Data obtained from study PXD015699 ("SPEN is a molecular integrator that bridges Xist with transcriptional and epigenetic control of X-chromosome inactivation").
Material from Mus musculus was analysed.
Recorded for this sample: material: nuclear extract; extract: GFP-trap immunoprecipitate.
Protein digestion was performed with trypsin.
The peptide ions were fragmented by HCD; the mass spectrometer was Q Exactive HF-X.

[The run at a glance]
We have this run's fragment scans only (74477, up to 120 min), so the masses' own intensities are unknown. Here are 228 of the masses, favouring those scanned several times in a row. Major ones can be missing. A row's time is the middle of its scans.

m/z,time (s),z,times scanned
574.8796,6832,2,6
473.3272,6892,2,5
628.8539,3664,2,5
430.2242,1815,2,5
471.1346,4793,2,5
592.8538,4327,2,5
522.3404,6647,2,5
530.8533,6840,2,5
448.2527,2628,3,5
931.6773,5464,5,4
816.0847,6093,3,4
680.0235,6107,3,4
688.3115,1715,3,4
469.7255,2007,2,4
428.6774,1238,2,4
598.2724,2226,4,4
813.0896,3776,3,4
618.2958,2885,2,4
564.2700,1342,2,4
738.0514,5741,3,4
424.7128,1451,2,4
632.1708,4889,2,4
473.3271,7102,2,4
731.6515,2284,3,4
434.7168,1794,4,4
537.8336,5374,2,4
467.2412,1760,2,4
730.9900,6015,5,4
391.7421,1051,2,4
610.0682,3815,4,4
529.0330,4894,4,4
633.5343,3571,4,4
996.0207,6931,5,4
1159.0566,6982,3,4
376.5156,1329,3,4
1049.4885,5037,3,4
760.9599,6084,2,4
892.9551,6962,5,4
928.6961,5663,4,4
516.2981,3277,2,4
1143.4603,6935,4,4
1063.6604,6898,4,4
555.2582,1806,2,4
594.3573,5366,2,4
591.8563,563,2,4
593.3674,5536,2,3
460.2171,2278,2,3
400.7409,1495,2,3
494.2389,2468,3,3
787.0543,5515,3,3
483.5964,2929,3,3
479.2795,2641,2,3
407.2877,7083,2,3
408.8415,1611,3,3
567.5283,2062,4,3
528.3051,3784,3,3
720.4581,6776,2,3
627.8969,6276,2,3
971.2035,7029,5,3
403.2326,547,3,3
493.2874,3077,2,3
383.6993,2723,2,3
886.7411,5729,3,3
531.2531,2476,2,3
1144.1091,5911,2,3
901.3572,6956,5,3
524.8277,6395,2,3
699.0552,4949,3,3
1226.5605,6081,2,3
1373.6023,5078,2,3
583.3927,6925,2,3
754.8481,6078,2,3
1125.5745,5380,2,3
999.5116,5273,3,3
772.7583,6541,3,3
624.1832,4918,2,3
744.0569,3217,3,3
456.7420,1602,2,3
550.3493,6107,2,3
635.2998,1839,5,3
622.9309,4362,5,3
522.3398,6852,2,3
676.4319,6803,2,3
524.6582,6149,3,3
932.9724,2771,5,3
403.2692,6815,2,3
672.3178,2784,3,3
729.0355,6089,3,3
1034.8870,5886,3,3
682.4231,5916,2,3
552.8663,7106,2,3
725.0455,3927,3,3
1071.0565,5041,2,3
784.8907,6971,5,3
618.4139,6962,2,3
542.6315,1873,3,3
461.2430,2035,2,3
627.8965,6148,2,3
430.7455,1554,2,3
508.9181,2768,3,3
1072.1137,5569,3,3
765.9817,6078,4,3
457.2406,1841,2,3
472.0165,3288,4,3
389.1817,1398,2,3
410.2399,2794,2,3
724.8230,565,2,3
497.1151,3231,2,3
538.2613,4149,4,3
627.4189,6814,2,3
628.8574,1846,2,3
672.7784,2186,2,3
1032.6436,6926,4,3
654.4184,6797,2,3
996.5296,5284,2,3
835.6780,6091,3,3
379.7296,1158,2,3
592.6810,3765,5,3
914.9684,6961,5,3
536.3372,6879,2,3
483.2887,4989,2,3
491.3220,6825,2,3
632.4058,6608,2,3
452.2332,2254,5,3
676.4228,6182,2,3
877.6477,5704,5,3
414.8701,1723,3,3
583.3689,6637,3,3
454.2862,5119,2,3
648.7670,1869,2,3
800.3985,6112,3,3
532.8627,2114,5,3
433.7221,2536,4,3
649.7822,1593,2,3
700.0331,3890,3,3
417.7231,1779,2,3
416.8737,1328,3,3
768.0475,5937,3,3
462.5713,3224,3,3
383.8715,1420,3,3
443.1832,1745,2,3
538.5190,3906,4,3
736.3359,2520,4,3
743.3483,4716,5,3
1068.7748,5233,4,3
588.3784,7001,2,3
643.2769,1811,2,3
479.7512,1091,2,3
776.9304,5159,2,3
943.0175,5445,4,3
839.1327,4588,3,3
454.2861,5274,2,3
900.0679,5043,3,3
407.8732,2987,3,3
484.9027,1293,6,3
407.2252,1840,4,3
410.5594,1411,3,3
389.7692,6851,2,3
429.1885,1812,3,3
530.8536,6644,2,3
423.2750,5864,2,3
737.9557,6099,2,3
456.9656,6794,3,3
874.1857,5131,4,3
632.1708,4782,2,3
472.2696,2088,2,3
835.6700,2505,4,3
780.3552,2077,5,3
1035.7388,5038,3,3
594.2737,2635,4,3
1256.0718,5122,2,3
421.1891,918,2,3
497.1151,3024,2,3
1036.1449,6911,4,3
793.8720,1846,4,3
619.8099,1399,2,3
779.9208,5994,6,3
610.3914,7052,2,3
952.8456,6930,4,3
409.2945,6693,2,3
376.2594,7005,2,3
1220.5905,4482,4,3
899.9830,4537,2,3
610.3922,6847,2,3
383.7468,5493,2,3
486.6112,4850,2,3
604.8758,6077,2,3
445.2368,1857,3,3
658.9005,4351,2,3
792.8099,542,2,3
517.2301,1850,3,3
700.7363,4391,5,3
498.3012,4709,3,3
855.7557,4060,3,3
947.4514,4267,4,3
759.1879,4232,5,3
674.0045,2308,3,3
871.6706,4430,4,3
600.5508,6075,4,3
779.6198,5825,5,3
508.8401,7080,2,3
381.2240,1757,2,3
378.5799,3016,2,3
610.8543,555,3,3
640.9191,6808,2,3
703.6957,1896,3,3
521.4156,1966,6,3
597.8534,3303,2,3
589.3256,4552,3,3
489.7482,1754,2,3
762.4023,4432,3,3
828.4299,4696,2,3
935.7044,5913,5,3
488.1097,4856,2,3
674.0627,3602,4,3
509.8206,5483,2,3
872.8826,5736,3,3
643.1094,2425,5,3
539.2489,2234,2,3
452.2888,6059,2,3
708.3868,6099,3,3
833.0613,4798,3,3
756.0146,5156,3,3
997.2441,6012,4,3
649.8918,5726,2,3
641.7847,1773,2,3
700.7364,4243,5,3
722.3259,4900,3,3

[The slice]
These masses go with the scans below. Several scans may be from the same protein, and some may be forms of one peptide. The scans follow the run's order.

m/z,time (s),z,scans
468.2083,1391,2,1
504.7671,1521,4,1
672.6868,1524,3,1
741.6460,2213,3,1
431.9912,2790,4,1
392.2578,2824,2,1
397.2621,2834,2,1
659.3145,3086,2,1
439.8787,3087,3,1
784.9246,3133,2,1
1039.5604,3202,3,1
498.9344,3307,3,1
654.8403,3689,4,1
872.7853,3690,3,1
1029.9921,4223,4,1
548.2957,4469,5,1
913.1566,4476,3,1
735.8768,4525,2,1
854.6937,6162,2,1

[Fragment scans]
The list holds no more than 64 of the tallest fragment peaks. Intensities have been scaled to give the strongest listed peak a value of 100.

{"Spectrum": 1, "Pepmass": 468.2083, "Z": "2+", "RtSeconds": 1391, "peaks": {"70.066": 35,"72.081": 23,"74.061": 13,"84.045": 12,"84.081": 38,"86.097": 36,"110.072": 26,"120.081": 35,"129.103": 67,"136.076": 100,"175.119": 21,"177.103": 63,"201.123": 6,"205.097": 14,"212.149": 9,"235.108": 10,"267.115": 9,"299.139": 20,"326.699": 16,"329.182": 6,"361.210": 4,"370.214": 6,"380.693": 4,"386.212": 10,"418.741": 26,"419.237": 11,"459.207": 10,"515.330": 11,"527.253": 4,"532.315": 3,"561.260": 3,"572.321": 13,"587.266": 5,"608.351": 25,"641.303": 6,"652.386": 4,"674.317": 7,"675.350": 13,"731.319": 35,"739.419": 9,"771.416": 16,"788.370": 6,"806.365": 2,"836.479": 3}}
Fragment assignments: 84.045: immonium E-H2O; 120.081: immonium F; 177.103: a2; 205.097: b2; 329.182: y3; 459.207: p-H2O++; 587.266: y5; 731.319: y7
Peptide call: GFGSEEGSR(+10.01) 0.35; else other 0.65

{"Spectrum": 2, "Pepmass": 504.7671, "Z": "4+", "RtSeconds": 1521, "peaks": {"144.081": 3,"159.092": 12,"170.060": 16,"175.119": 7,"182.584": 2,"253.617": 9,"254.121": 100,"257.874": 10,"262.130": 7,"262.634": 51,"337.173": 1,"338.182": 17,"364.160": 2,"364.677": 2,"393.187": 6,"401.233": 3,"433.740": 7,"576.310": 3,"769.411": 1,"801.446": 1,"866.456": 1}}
Fragment assignments: 175.119: y1; 401.233: y7++; 576.310: y5; 801.446: y7
Peptide call: IQTSNVTNKNDPKSINSR 0.60; else other 0.40

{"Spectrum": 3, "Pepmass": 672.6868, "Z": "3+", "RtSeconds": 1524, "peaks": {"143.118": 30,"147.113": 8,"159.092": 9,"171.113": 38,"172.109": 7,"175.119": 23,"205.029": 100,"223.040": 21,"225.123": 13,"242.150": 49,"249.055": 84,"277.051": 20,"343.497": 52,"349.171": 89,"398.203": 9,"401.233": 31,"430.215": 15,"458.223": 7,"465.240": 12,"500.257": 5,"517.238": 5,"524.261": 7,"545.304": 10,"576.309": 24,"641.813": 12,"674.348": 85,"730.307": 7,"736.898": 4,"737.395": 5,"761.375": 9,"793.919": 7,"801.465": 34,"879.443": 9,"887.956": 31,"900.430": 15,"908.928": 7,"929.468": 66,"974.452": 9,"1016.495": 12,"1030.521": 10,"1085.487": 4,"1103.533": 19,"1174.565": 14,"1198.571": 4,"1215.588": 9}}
Fragment assignments: 175.119: y1; 225.123: b2-NH3; 242.150: b2; 401.233: y7++; 576.309: y5; 736.898: y13++; 737.395: y13++ iso1; 793.919: y14++; 801.465: y7; 879.443: y16-NH3++; 887.956: y16++; 1030.521: y9; 1198.571: b11-NH3; 1215.588: b11
Peptide call: IQTSNVTNKNDPKSINSR 0.90

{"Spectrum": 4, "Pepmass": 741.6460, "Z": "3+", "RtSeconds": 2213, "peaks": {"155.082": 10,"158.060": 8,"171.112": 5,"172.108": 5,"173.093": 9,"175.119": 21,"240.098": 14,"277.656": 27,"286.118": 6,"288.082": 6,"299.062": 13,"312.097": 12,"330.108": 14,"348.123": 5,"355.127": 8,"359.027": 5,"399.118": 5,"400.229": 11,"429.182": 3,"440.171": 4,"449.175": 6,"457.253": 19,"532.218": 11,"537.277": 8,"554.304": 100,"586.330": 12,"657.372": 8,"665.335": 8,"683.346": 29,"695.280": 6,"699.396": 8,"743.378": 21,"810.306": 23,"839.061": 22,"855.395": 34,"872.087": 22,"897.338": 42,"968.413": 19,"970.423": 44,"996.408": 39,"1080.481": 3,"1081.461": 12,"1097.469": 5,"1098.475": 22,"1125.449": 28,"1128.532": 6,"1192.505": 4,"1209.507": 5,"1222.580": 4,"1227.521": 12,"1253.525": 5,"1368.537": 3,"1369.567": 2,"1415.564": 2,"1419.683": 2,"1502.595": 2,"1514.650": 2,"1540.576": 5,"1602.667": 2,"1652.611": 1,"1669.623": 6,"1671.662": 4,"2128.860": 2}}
Fragment assignments: 155.082: int PG; 175.119: y1; 277.656: y5++; 288.082: int DGD; 400.229: y3; 440.171: b7-H2O++; 449.175: b7++; 457.253: y4; 532.218: b4; 537.277: y5-NH3; 554.304: y5; 665.335: y6-H2O; 683.346: y6; 695.280: b5; 810.306: b6; 855.395: y8; 897.338: b7; 968.413: a8; 970.423: y9; 996.408: b8; 1081.461: y10-NH3; 1098.475: y10; 1125.449: b9; 1209.507: y11-H2O; 1227.521: y11; 1368.537: b11; 1540.576: b13; 1652.611: b14-NH3; 1669.623: b14
Peptide call: MREDYDSVEQDGDEPGPQR 0.99

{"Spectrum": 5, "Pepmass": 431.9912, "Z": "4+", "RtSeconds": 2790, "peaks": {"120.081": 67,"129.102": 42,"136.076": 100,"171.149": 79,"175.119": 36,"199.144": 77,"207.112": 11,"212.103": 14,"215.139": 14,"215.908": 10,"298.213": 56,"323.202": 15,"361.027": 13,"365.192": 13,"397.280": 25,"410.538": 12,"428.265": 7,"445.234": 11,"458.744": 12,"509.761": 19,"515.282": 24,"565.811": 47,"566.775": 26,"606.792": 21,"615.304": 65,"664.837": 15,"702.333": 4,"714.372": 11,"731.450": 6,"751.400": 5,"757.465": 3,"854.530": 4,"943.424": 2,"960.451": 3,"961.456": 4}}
Fragment assignments: 171.149: a2; 175.119: y1; 199.144: b2; 212.103: int PN; 298.213: b3; 323.202: y4++; 397.280: b4; 410.538: y9+++; 445.234: y6++; 509.761: y7++; 566.775: y8++; 606.792: y9-NH3++; 615.304: y9++; 664.837: y10++; 714.372: y11++
Peptide call: VVVVVPNEEDWKRR 0.99

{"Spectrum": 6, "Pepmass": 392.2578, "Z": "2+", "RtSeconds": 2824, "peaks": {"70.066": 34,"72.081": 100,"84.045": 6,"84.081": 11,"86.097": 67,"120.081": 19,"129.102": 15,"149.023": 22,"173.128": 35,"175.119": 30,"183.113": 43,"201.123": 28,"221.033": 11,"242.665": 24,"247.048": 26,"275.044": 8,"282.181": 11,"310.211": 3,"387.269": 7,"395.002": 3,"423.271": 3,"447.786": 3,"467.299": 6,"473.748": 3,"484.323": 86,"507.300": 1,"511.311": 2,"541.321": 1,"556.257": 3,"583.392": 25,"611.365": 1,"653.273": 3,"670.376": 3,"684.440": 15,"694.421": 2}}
Fragment assignments: 70.066: immonium P; 72.081: immonium V; 86.097: immonium L/I; 173.128: a2; 175.119: y1; 183.113: b2-H2O; 201.123: b2; 242.665: y4++; 282.181: b3-H2O; 310.211: int VPL; 387.269: y3; 467.299: y4-NH3; 484.323: y4; 583.392: y5; 684.440: y6
Peptide call: VTVPLVR 0.99

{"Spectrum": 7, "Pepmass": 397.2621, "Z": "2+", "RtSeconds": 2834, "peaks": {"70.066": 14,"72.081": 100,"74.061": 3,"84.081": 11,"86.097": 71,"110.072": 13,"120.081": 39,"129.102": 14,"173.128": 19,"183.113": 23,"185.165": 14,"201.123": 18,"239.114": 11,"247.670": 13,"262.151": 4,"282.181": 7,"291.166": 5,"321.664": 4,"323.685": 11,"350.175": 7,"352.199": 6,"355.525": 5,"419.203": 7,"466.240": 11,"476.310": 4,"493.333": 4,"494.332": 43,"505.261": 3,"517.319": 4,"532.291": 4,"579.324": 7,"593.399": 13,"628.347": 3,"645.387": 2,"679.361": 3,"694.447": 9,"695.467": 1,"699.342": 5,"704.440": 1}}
Against scan 6, the neutral mass is about 10.01 Da heavier. Recurring here: scan 6's b2. Shifted by that mass, divided by the ion's charge: that scan's y4 to 494.332, y4++ to 247.670, y5 to 593.399, y6 to 694.447.
Fragment assignments: 70.066: immonium P; 72.081: immonium V; 74.061: immonium T; 86.097: immonium L/I; 173.128: a2; 183.113: b2-H2O; 201.123: b2; 247.670: y4++; 282.181: b3-H2O; 494.332: y4; 593.399: y5; 694.447: y6
Peptide call: VTVPLVR(+10.01) 0.90

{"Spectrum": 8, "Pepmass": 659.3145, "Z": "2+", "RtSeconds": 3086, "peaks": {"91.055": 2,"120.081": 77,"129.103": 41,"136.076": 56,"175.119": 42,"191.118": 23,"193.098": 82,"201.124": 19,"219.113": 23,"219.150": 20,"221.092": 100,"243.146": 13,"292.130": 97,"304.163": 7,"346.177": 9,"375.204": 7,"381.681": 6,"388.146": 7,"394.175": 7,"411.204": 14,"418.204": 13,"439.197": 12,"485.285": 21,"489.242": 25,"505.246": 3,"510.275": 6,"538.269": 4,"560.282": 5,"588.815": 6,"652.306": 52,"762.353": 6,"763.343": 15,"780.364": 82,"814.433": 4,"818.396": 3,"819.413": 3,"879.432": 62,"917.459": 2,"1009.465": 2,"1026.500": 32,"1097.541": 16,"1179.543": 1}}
Fragment assignments: 120.081: immonium F; 136.076: immonium Y; 175.119: y1; 191.118: int AF-CO; 193.098: a2; 219.113: int AF; 221.092: b2; 292.130: b3; 304.163: y2; 375.204: int FVQ; 381.681: y6-H2O++; 411.204: a4; 418.204: y3; 439.197: b4; 489.242: y4; 505.246: y8-NH3++; 510.275: a5; 538.269: b5; 652.306: y5; 762.353: y6-H2O; 763.343: y6-NH3; 780.364: y6; 879.432: y7; 1009.465: y8-NH3; 1026.500: y8; 1097.541: y9
Peptide call: GYAFVQYANER 0.99

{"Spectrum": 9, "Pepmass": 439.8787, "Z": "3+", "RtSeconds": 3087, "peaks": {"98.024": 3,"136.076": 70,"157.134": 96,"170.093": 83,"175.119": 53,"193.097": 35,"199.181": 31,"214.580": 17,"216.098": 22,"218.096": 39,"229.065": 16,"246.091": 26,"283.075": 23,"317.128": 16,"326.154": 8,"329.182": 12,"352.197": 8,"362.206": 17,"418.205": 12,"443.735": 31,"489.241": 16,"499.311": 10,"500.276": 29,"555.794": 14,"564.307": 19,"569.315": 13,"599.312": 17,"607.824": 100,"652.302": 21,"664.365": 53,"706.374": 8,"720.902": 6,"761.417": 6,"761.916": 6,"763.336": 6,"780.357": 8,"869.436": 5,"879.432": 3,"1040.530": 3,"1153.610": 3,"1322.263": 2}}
The same neutral mass as scan 8, at another charge and at about the same time. The peaks in common include scan 8's y1, y3, y4, y5, y6 and y7.
Fragment assignments: 136.076: immonium Y; 175.119: y1; 193.097: a2; 418.205: y3; 489.241: y4; 652.302: y5; 763.336: y6-NH3; 780.357: y6; 879.432: y7
Peptide call: GYAFVQYANER 0.99

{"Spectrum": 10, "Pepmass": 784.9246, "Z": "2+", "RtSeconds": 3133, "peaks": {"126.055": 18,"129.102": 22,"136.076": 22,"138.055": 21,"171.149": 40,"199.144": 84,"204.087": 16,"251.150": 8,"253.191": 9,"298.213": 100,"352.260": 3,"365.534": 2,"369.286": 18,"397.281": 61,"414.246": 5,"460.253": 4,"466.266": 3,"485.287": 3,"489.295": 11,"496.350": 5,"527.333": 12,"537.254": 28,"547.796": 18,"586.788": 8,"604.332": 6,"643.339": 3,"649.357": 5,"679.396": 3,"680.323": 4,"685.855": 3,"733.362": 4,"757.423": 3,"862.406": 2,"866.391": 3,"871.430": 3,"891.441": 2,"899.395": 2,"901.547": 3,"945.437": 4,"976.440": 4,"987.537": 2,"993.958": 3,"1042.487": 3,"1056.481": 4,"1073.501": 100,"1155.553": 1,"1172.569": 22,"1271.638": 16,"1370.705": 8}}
Relative to scan 5, this peptide measures about 156.10 Da lighter. Recurring here: scan 5's b2, b3 and b4. Shifted by that mass, divided by the ion's charge: that scan's y9++ to 537.254 (y8++ here), y10++ to 586.788 (y9++ here).
Fragment assignments: 171.149: a2; 199.144: b2; 298.213: b3; 369.286: a4; 397.281: b4; 489.295: y3; 496.350: b5; 537.254: y8++; 586.788: y9++; 685.855: y11++; 733.362: y5; 862.406: y6; 976.440: y7; 1056.481: y8-NH3; 1073.501: y8; 1155.553: y9-NH3; 1172.569: y9; 1271.638: y10; 1370.705: y11
Peptide call: VVVVVPNEEDWKR 0.99

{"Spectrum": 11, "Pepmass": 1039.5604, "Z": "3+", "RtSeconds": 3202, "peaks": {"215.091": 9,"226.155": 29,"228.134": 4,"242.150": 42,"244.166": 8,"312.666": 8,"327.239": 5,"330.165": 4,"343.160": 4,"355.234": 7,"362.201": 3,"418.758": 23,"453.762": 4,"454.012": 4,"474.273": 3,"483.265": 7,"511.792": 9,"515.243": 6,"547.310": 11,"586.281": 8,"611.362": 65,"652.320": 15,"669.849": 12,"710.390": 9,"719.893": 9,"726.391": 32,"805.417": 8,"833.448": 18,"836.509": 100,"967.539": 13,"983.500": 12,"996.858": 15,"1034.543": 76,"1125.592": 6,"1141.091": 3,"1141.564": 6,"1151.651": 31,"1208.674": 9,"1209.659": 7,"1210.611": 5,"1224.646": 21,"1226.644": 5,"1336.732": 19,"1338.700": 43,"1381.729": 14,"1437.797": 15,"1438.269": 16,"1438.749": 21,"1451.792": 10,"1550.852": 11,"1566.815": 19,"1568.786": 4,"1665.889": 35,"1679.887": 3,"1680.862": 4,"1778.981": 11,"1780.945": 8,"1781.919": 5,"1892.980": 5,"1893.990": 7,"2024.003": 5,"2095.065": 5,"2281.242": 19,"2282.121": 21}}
Fragment assignments: 226.155: y2-H2O; 228.134: int IN; 242.150: b3; 244.166: y2; 327.239: a4; 330.165: int TLD; 343.160: int DIN; 355.234: b4; 418.758: y7++; 474.273: y8-H2O++; 511.792: y9++; 547.310: y10++; 611.362: y5; 669.849: y12++; 710.390: b15-H2O++; 726.391: y13++; 833.448: b17++; 836.509: y7; 967.539: b10; 983.500: y18++; 1141.091: b23++; 1151.651: b12; 1208.674: b13; 1224.646: y11; 1336.732: b14; 1338.700: y12; 1381.729: y26++; 1437.797: b15; 1438.269: y27++; 1451.792: y13; 1550.852: b16; 1566.815: y14; 1665.889: b17; 1679.887: y15; 1778.981: b18; 1780.945: y16; 2095.065: b21
Peptide call: AAVLGENGRVLAGQTLDINMAGEPKPNRPK 0.99

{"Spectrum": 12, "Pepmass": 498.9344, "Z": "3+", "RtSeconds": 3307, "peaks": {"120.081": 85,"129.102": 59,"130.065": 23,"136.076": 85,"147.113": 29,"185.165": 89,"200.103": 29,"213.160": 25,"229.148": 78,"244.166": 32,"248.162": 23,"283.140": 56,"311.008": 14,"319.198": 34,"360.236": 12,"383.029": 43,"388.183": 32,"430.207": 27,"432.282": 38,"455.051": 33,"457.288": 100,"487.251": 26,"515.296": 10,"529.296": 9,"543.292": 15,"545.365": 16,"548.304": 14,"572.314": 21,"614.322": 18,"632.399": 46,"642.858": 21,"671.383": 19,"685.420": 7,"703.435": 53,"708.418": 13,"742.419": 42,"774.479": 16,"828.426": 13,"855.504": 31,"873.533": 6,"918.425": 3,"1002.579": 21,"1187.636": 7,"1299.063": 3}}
Fragment assignments: no ion series assigned
Peptide call: no peptide assigned
A peptide near this m/z would explain some peaks: IVPGQFLAVDPKGR [z=3] - 213.160: b2; 360.236: y3; 457.288: y4; 572.314: y5; 671.383: y6; 742.419: y7; 855.504: y8; 1002.579: y9

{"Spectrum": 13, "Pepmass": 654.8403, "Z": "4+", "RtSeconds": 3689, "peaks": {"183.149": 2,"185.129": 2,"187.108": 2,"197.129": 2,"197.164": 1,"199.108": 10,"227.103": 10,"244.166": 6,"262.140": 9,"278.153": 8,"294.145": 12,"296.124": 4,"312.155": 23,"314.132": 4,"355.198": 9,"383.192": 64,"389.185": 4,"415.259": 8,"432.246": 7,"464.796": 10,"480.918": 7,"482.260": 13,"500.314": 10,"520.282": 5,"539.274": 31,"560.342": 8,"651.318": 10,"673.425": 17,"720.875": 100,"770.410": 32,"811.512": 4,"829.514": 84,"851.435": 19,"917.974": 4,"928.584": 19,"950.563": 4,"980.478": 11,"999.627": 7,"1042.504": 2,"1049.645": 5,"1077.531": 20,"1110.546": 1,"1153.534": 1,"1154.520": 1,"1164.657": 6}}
Fragment assignments: 197.129: int VP; 199.108: int PE-CO; 227.103: int PE; 278.153: y2; 296.124: int PES-H2O; 312.155: int DVP; 314.132: int PES; 389.185: y3-H2O; 480.918: b12+++; 520.282: y4; 539.274: y9++; 651.318: y5; 720.875: b12++; 770.410: b13++; 851.435: y7; 917.974: b16-H2O++; 980.478: y8; 1077.531: y9
Peptide call: RLELRKEVEGDDVPESIMLEMK 0.90

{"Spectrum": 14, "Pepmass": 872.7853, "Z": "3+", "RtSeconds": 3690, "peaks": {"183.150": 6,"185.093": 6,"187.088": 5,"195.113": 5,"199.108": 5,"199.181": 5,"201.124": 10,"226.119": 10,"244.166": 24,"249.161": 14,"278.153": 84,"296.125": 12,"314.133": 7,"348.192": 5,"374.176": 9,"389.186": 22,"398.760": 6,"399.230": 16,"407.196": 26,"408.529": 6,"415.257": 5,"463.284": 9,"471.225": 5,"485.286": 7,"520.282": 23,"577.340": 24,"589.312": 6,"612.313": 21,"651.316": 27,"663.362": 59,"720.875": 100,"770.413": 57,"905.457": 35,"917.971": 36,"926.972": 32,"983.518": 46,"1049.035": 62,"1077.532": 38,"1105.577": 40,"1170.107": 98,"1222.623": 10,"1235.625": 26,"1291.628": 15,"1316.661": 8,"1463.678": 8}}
The same neutral mass as scan 13, in a different charge state and at about the same time. Recurring here: scan 13's b12++, b13++, y2, y4, y5 and y9.
Fragment assignments: 201.124: int SI; 278.153: y2; 296.125: int PES-H2O; 314.133: int PES; 374.176: int MLE; 389.186: y3-H2O; 398.760: b6++; 399.230: b3; 407.196: y3; 463.284: b7++; 520.282: y4; 577.340: b9++; 651.316: y5; 663.362: b11++; 720.875: b12++; 770.413: b13++; 917.971: b16-H2O++; 926.972: b16++; 983.518: b17++; 1049.035: b18++; 1077.532: y9; 1105.577: b19++; 1170.107: b20++; 1235.625: b21++; 1291.628: y11; 1463.678: y13
Peptide call: RLELRKEVEGDDVPESIMLEMK 0.99

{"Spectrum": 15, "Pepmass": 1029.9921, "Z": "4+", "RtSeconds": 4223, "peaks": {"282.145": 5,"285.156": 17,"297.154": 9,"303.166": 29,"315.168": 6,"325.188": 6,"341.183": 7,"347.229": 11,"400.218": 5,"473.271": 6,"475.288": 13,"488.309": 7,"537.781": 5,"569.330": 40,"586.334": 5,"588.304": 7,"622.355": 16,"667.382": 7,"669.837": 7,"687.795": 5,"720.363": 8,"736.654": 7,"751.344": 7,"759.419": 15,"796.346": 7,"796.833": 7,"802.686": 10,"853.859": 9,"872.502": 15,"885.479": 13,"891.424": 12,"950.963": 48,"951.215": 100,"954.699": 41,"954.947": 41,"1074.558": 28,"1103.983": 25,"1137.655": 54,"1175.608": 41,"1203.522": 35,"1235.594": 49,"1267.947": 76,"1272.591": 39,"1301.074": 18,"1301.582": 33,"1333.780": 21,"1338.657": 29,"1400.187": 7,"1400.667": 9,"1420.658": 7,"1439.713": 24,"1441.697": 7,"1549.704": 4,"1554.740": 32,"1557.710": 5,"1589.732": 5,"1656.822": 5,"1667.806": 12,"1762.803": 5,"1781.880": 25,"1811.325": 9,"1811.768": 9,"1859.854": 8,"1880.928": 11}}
Fragment assignments: 282.145: int SPP; 285.156: b3-H2O; 303.166: b3; 315.168: int AKD; 347.229: y3; 400.218: b4; 475.288: y4; 537.781: y9++; 588.304: y10++; 622.355: y5; 669.837: y11++; 720.363: y12++; 759.419: y6; 872.502: y7; 891.424: y15++; 1074.558: y9; 1175.608: y10; 1338.657: y11; 1420.658: y24++; 1439.713: y12; 1554.740: y13; 1667.806: y14; 1781.880: y15; 1880.928: y16
Peptide call: SKSPPPPEEEAKDEEEDQTLVNLDTYTSDLHFQISK 0.90

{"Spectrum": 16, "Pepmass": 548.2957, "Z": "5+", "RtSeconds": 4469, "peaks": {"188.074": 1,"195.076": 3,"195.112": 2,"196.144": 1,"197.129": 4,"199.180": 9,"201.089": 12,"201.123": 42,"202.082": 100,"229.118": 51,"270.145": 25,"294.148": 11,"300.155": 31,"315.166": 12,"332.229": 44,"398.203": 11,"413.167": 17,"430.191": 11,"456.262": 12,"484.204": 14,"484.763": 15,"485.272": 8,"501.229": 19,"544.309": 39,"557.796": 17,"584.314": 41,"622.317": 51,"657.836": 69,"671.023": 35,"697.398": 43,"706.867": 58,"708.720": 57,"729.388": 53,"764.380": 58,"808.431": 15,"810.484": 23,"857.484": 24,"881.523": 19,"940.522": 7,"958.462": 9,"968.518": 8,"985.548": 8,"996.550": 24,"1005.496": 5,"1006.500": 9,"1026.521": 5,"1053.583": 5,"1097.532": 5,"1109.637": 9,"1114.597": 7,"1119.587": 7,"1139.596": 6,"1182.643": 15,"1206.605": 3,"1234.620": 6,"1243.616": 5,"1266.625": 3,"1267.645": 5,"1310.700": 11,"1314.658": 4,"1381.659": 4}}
Fragment assignments: 201.089: int AE; 201.123: int ID-CO; 202.082: b2; 229.118: int ID; 300.155: int IDA; 315.166: b3; 332.229: y3; 398.203: int PDGK; 413.167: b4-NH3; 430.191: b4; 484.204: b5-NH3; 484.763: y9-NH3++; 501.229: b5; 544.309: y5; 557.796: y10++; 622.317: y11++; 657.836: y12++; 671.023: y18+++; 708.720: y19+++; 729.388: y7; 808.431: y22+++; 857.484: y8; 940.522: b9; 968.518: y9-NH3; 985.548: y9; 1114.597: y10; 1182.643: b11; 1243.616: y11; 1310.700: b12; 1314.658: y12
Peptide call: SNIDALLGRLEQIAEEQKANPDGKK 0.99

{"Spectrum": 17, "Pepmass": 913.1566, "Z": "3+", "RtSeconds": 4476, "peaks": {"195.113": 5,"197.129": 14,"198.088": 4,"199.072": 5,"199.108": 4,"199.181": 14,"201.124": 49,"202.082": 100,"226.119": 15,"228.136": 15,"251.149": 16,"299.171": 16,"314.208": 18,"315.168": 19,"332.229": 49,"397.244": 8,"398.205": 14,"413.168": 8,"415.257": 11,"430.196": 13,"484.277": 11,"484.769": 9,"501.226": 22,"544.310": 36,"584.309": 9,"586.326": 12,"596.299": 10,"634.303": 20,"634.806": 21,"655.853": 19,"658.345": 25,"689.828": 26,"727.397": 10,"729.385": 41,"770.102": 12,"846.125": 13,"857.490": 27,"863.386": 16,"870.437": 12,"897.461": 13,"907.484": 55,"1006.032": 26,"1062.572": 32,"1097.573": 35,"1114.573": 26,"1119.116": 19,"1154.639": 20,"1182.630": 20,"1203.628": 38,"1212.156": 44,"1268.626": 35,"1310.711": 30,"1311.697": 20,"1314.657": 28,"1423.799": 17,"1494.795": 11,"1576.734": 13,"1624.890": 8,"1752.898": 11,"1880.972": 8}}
Same neutral mass as scan 16, at another charge and at about the same time. Recurring here: scan 16's b11, b12, y3, y5, y7, y8, y10 and y12.
Fragment assignments: 202.082: b2; 228.136: int NI; 315.168: b3; 332.229: y3; 398.205: int PDGK; 413.168: b4-NH3; 430.196: b4; 484.277: y9-H2O++; 484.769: y9-NH3++; 501.226: b5; 544.310: y5; 596.299: b6-H2O; 655.853: b12++; 658.345: y6; 727.397: b7; 729.385: y7; 846.125: y23+++; 857.490: y8; 907.484: p-NH3+++; 1006.032: y18++; 1062.572: y19++; 1097.573: b20++; 1114.573: y10; 1119.116: y20++; 1154.639: y21++; 1182.630: b11; 1203.628: b22++; 1212.156: y22++; 1310.711: b12; 1314.657: y12; 1423.799: b13; 1752.898: b16; 1880.972: b17
Peptide call: SNIDALLGRLEQIAEEQKANPDGKK 0.99

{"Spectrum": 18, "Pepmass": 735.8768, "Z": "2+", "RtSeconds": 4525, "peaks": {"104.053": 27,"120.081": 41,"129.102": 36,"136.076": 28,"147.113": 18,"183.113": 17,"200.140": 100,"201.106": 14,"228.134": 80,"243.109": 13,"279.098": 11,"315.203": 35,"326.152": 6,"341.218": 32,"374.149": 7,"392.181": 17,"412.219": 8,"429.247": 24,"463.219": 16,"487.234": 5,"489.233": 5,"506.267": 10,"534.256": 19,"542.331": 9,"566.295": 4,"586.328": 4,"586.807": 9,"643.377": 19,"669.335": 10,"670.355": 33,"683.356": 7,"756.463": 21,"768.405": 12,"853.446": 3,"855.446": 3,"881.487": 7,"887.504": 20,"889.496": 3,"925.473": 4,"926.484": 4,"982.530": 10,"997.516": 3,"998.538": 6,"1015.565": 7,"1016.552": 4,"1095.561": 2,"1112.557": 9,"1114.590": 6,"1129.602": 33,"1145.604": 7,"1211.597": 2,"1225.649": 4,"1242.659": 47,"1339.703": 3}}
Fragment assignments: 104.053: immonium M; 120.081: immonium F; 136.076: immonium Y; 201.106: a2; 326.152: b3; 506.267: y4; 669.335: y5; 670.355: y11++; 768.405: y6; 881.487: y7; 982.530: y8; 1112.557: b9; 1145.604: y9; 1225.649: y10-NH3; 1242.659: y10; 1339.703: y11
Peptide call: MPPYTIVYFPSR 0.99

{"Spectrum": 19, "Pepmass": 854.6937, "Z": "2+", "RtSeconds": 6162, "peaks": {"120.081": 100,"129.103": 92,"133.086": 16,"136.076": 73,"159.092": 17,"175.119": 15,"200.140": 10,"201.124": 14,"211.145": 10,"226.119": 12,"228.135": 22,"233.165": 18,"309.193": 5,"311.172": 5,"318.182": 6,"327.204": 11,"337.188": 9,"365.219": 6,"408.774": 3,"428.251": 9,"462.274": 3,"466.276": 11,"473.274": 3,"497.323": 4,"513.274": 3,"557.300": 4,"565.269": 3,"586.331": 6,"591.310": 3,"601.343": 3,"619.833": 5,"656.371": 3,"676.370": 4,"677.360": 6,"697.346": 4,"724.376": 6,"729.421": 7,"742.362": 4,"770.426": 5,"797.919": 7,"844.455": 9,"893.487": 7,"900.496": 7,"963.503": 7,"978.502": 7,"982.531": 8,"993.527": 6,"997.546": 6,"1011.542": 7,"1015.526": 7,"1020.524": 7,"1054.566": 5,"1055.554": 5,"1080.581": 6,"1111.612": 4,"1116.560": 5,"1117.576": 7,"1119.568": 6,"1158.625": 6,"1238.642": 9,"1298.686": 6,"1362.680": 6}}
Fragment assignments: no ion series assigned
Peptide call: no peptide assigned

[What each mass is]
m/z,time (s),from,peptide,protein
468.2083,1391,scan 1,GFGSEEGSR(+10.01) (only a guess),"Rbm8a, if the peptide is right"
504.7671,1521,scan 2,IQTSNVTNKNDPKSINSR (uncertain),"Raly, if the peptide is right"
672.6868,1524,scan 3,IQTSNVTNKNDPKSINSR,Raly
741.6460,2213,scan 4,MREDYDSVEQDGDEPGPQR,Rbm8a
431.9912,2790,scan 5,VVVVVPNEEDWKRR,Hnrnpul2
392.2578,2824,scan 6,VTVPLVR,Raly
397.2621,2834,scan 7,VTVPLVR(+10.01),Raly
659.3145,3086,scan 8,GYAFVQYANER,Raly
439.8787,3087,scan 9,GYAFVQYANER,Raly
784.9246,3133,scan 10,VVVVVPNEEDWKR,Hnrnpul2
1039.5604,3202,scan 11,AAVLGENGRVLAGQTLDINMAGEPKPNRPK,Raly
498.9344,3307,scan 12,unknown,-
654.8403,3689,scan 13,RLELRKEVEGDDVPESIMLEMK,Hnrnpul2
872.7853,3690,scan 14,RLELRKEVEGDDVPESIMLEMK,Hnrnpul2
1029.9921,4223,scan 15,SKSPPPPEEEAKDEEEDQTLVNLDTYTSDLHFQISK,Hnrnpul2
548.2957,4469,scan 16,SNIDALLGRLEQIAEEQKANPDGKK,Raly
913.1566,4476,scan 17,SNIDALLGRLEQIAEEQKANPDGKK,Raly
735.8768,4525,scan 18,MPPYTIVYFPSR,Gstp3
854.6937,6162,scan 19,unknown,-

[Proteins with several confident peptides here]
- Scans 3, 6, 7, 8, 9, 11, 16 and 17: 5 peptides of RNA-binding protein Raly (Raly, Q64012). These scans cover residues 5-22, 56-66, 70-99, 150-156 and 199-223 of its 312 residues. Scan 2 may belong here too.
- Scans 5, 10, 13, 14 and 15: 4 peptides of Heterogeneous nuclear ribonucleoprotein U-like protein 2 (Hnrnpul2, Q00PI9). These scans cover residues 224-259 and 557-591 of its 745 residues.